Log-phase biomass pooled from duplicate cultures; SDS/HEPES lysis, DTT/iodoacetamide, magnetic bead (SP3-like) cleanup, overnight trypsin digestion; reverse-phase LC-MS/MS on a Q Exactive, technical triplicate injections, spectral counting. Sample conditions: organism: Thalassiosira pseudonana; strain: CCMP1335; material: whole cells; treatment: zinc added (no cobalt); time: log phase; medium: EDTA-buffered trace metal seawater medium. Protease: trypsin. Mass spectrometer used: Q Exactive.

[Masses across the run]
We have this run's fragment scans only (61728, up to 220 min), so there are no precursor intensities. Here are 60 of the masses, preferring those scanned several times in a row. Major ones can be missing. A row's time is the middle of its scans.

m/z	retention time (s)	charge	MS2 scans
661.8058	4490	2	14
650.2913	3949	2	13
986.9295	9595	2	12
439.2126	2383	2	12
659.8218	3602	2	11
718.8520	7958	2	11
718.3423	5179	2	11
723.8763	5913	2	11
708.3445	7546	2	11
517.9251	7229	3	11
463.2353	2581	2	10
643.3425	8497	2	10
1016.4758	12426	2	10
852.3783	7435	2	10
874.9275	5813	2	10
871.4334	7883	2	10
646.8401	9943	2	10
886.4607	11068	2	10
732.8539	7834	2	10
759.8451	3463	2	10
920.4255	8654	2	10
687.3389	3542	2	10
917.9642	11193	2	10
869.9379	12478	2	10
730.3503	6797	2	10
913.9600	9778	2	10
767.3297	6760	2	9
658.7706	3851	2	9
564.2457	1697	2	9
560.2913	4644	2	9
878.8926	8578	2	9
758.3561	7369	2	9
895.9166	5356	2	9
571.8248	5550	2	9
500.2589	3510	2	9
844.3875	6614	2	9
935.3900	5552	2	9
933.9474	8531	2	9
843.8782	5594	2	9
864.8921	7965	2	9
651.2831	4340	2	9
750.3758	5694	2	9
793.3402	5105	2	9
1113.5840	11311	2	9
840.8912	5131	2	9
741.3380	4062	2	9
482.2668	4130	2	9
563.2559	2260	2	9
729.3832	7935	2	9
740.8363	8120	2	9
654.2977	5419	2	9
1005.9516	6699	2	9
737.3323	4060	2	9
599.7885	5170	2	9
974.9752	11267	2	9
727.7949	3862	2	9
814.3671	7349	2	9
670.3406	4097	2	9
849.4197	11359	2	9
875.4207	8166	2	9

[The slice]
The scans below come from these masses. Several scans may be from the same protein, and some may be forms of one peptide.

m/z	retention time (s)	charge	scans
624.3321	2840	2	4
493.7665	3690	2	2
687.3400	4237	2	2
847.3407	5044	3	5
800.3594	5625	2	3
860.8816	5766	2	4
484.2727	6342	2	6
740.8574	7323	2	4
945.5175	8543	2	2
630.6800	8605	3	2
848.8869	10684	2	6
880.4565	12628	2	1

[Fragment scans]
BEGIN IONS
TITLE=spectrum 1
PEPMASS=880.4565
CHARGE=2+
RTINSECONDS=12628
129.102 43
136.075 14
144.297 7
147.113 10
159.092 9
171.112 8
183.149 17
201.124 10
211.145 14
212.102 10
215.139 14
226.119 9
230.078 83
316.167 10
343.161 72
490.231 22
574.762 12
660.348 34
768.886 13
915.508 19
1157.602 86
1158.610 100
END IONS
Peptide matches:
#1 DNLFLPNLLEAAMNGK - 90%
Source protein: 3-beta hydroxysteroid dehydrogenase/isomerase domain-containing protein (THAPSDRAFT_4552, B8BZL6, Thalassiosira pseudonana)
Fragment assignments: 1158.61 (y11 isotope) | 1157.60 (y11) | 230.08 (b2) | 343.16 (b3) | 129.10 (y1-H2O) | 490.23 (b4) | 183.15 (int. LP-CO) | 211.15 (int. LP) | 147.11 (y1) | 212.10 (int. PN)

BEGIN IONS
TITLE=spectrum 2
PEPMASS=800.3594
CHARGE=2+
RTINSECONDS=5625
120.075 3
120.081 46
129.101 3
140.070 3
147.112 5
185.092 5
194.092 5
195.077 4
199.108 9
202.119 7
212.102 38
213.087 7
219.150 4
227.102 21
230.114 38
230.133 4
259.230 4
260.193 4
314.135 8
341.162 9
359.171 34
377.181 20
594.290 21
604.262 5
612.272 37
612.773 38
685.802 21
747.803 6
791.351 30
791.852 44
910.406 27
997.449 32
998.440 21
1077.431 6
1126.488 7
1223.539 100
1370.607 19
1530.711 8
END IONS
Peptide matches:
#1 QTFPESGC(cam)VSSC(cam)LK - 99%
Source protein: Uncharacterized protein (THAPSDRAFT_24710, B8CBQ8, Thalassiosira pseudonana)
Fragment assignments: 1223.54 (y11) | 120.08 (imm. F) | 791.85 (parent-NH3 2+) | 212.10 (b2-H2O) | 230.11 (b2) | 612.77 (y11 2+ isotope) | 612.27 (y11 2+) | 359.17 (b3-H2O) | 997.45 (y9) | 791.35 (parent-H2O 2+) | 910.41 (y8) | 594.29 (y5) | 227.10 (int. PE) | 685.80 (y12 2+) | 377.18 (b3) | 1370.61 (y12) | 199.11 (int. PE-CO) | 314.14 (int. PES) | 1126.49 (y10) | 213.09 (b2-NH3) | 202.12 (a2) | 147.11 (y1) | 260.19 (y2) | 129.10 (y1-H2O)

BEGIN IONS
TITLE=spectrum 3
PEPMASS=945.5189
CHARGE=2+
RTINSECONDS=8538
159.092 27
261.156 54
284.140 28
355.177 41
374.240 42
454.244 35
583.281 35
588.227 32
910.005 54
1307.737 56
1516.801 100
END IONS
Peptide matches:
#1 APWVEPLRGPNGLD(me)INK - 25%
#2 APWVEPLR(me)GPNGLDINK - 10%
Source protein: Photosystem II CP43 reaction center protein (psbC, A0T0T1, Thalassiosira pseudonana), if the peptide is right
Fragment assignments, taking the likeliest candidate: 1516.80 (b14) | 1307.74 (y12) | 910.01 (y16 2+) | 261.16 (y2) | 374.24 (y3) | 355.18 (b3) | 454.24 (b4) | 583.28 (b5) | 284.14 (int. PW) | 159.09 (imm. W)

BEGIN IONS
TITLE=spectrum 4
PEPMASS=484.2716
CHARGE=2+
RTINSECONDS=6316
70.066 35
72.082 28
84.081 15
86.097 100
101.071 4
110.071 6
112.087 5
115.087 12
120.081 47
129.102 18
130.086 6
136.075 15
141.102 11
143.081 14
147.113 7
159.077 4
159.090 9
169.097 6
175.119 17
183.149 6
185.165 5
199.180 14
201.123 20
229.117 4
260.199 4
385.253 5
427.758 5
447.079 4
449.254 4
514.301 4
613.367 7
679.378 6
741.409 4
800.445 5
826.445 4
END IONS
Peptide matches:
#1 APWVEPLR - 98%
Source protein: Photosystem II CP43 reaction center protein (psbC, A0T0T1, Thalassiosira pseudonana)
Fragment assignments: 86.10 (imm. L/I) | 70.07 (imm. P) | 72.08 (imm. V) | 201.12 (int. VE-CO) | 175.12 (y1) | 141.10 (a2) | 159.09 (imm. W) | 613.37 (y5) | 169.10 (b2) | 385.25 (y3) | 112.09 (imm. R-NH3) | 514.30 (y4) | 229.12 (int. VE)

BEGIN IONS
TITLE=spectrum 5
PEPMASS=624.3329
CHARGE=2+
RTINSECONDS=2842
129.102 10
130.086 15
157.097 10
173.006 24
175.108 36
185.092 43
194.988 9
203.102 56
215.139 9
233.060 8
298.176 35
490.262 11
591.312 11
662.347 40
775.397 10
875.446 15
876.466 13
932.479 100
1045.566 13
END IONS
Peptide matches:
#1 TTLGGGVATTGGQK - 90%
Source protein: Uncharacterized protein (THAPSDRAFT_24710, B8CBQ8, Thalassiosira pseudonana)
Fragment assignments: 932.48 (y11) | 203.10 (b2) | 185.09 (b2-H2O) | 662.35 (y7) | 175.11 (a2) | 298.18 (b3-H2O) | 130.09 (y1-NH3) | 1045.57 (y12) | 591.31 (y6) | 490.26 (y5) | 157.10 (int. GV) | 129.10 (y1-H2O) | 215.14 (int. TL)

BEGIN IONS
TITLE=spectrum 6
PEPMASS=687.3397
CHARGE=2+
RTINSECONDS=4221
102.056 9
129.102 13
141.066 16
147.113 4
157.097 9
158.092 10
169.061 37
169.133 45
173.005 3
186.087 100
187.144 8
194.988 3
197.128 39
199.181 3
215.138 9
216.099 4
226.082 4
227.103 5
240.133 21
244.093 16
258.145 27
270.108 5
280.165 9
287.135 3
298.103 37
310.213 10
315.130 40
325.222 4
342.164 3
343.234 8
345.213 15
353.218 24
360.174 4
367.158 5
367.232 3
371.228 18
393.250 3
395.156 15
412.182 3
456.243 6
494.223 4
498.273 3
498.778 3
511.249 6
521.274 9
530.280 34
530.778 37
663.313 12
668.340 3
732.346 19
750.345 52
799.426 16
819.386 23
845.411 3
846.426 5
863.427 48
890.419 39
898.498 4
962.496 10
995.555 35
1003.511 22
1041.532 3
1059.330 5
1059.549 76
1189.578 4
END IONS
Peptide matches:
#1 ANEPVLSM(ox)RP(ox)ID - 70%
Source protein: Photosystem II CP43 reaction center protein (psbC, A0T0T1, Thalassiosira pseudonana), if the peptide is right
Fragment assignments: 186.09 (b2) | 1059.55 (y9) | 750.35 (y6) | 863.43 (y7) | 169.13 (int. PV-CO) | 315.13 (b3) | 197.13 (int. PV) | 169.06 (b2-NH3) | 298.10 (b3-NH3) | 530.78 (y9 2+ isotope) | 995.56 (y9-CH4SO) | 530.28 (y9 2+) | 799.43 (y7-CH4SO) | 244.09 (int. NE) | 395.16 (b4-NH3) | 663.31 (y5) | 158.09 (a2) | 962.50 (y8) | 310.21 (int. PVL) | 102.06 (imm. E) | 521.27 (y9-H2O 2+) | 511.25 (b5) | 367.16 (y6-NH3 2+) | 227.10 (int. EP) | 494.22 (b5-NH3) | 898.50 (y8-CH4SO) | 226.08 (int. NE-H2O) | 360.17 (y3) | 216.10 (int. NE-CO) | 845.41 (y7-H2O) | 1041.53 (y9-H2O) | 412.18 (b4) | 342.16 (y3-H2O) | 287.14 (a3)

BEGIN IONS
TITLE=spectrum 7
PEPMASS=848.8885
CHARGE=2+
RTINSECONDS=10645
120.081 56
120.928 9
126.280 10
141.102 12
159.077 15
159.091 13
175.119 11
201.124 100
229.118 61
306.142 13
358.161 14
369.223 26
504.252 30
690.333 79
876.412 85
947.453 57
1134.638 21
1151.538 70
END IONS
Peptide matches:
#1 DIESTGFAWWSGNAR - 99%
Source protein: Photosystem II CP43 reaction center protein (psbC, A0T0T1, Thalassiosira pseudonana)
Fragment assignments: 201.12 (a2) | 876.41 (y7) | 690.33 (y6) | 1151.54 (y10) | 229.12 (b2) | 947.45 (y8) | 120.08 (imm. F) | 504.25 (y5) | 159.08 (int. TG) | 358.16 (b3) | 306.14 (int. TGF) | 159.09 (imm. W) | 175.12 (y1)

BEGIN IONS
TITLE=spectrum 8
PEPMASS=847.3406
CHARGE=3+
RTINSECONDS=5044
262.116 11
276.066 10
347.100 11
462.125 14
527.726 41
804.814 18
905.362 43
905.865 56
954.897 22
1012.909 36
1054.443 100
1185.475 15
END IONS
Peptide matches:
#1 GLDC(cam)ADVTTYC(cam)TEPGGHGEC(cam)GAGR - 60%
Source protein: Uncharacterized protein (THAPSDRAFT_22349, B8BZU6, Thalassiosira pseudonana), if the peptide is right
Fragment assignments: 1054.44 (y11) | 905.87 (y17 2+ isotope) | 905.36 (y17 2+) | 527.73 (y11 2+) | 954.90 (y18 2+) | 462.13 (int. DC(cam)AD) | 347.10 (int. DC(cam)A) | 276.07 (int. DC(cam))

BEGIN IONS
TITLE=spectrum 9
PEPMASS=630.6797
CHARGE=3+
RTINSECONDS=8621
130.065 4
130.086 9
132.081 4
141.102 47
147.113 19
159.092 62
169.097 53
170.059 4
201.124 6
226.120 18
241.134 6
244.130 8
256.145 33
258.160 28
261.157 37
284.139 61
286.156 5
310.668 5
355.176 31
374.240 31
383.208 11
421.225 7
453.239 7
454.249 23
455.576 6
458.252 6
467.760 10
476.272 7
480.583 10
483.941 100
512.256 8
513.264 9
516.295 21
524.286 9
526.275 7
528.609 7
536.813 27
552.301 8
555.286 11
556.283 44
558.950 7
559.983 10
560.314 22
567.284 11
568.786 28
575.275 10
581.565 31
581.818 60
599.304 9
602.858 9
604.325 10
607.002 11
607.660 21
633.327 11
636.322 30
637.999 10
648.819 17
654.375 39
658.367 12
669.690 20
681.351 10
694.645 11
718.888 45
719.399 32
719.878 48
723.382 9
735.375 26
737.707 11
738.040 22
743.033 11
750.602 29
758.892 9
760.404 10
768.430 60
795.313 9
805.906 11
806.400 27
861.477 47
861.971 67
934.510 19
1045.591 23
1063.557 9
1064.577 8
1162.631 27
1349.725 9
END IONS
Peptide matches: unassigned

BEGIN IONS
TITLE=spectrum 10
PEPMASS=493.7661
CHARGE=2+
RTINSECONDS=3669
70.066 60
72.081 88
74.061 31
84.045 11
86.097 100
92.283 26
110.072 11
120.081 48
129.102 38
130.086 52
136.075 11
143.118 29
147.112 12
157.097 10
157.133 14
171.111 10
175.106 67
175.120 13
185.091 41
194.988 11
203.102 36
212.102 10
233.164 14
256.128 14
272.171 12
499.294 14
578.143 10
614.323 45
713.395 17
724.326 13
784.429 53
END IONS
Peptide matches:
#1 TTAVDNLPR - 99%
Source protein: Glutamine synthetase (GLNA, B8CFZ9, Thalassiosira pseudonana)
Fragment assignments: 86.10 (imm. L/I) | 72.08 (imm. V) | 175.11 (a2) | 70.07 (imm. P) | 784.43 (y7) | 614.32 (y5) | 185.09 (b2-H2O) | 203.10 (b2) | 74.06 (a1) | 143.12 (int. AV-CO) | 713.40 (y6) | 256.13 (b3-H2O) | 499.29 (y4) | 175.12 (y1) | 272.17 (y2) | 171.11 (int. AV)

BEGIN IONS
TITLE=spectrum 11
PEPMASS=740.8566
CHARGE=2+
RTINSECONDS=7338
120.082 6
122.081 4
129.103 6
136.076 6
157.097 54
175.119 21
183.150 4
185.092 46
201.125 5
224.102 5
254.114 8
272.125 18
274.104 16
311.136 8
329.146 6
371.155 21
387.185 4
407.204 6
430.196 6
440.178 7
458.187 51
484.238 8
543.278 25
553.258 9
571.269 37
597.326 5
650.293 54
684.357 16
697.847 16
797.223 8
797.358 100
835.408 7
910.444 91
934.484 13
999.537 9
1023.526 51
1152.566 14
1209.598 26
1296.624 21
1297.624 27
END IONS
Peptide matches:
#1 SPSGEIIFGGETMR - 99%
Source protein: Photosystem II CP43 reaction center protein (psbC, A0T0T1, Thalassiosira pseudonana)
Fragment assignments: 797.36 (y7) | 910.44 (y8) | 157.10 (a2) | 650.29 (y6) | 1023.53 (y9) | 458.19 (b5) | 185.09 (b2) | 571.27 (b6) | 1297.62 (y12 isotope) | 1209.60 (y11) | 543.28 (a6) | 175.12 (y1) | 371.16 (int. PSGE) | 1296.62 (y12) | 272.13 (b3) | 274.10 (int. SGE) | 684.36 (b7) | 1152.57 (y10) | 553.26 (b6-H2O) | 311.14 (b4-H2O) | 254.11 (b3-H2O) | 484.24 (int. PSGEI) | 440.18 (b5-H2O) | 329.15 (b4) | 407.20 (y3) | 120.08 (imm. F) | 430.20 (a5) | 597.33 (int. PSGEII) | 387.19 (int. SGEI)

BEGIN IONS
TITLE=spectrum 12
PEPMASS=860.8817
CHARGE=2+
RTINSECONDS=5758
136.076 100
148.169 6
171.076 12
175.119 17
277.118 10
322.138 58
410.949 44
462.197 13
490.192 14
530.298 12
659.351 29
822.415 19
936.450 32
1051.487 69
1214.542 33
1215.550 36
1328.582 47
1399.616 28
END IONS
Peptide matches:
#1 TGYANYDNYENQIR - 99%
Source protein: Uncharacterized protein (THAPSDRAFT_24710, B8CBQ8, Thalassiosira pseudonana)
Fragment assignments: 136.08 (imm. Y) | 1051.49 (y8) | 322.14 (b3) | 1328.58 (y10) | 1215.55 (y9 isotope) | 1214.54 (y9) | 936.45 (y7) | 659.35 (y5) | 1399.62 (y11) | 822.42 (y6) | 175.12 (y1) | 490.19 (b5-NH3) | 530.30 (y4)

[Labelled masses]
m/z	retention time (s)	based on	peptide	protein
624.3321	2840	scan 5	TTLGGGVATTGGQK	Uncharacterized protein (B8CBQ8)
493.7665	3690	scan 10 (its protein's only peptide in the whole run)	TTAVDNLPR	GLNA (rests on one peptide)
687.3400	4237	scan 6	ANEPVLSM(ox)RP(ox)ID (uncertain)	psbC, if the peptide is right
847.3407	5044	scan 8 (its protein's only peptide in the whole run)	GLDC(cam)ADVTTYC(cam)TEPGGHGEC(cam)GAGR (uncertain)	Uncharacterized protein (B8BZU6), if the peptide is right (rests on one peptide)
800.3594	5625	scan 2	QTFPESGC(cam)VSSC(cam)LK	Uncharacterized protein (B8CBQ8)
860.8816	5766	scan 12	TGYANYDNYENQIR	Uncharacterized protein (B8CBQ8)
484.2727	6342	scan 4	APWVEPLR	psbC
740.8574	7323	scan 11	SPSGEIIFGGETMR	psbC
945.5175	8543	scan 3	APWVEPLRGPNGLD(me)INK (only a guess)	psbC, if the peptide is right
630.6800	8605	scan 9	unknown	-
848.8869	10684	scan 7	DIESTGFAWWSGNAR	psbC
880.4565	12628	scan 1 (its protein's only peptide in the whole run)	DNLFLPNLLEAAMNGK	3-beta hydroxysteroid dehydrogenase/isomerase domain-containing protein (B8BZL6) (rests on one peptide)

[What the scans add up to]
- Scans 2, 5 and 12: 3 peptides of Uncharacterized protein (THAPSDRAFT_24710, B8CBQ8, Thalassiosira pseudonana). These scans cover residues 275-288, 330-343 and 373-386 of its 426 residues.
- Scans 4, 7 and 11: 3 peptides of Photosystem II CP43 reaction center protein (psbC, A0T0T1, Thalassiosira pseudonana). These scans cover residues 25-39, 342-355 and 361-368 of its 471 residues. Scans 3 and 6 may belong here too.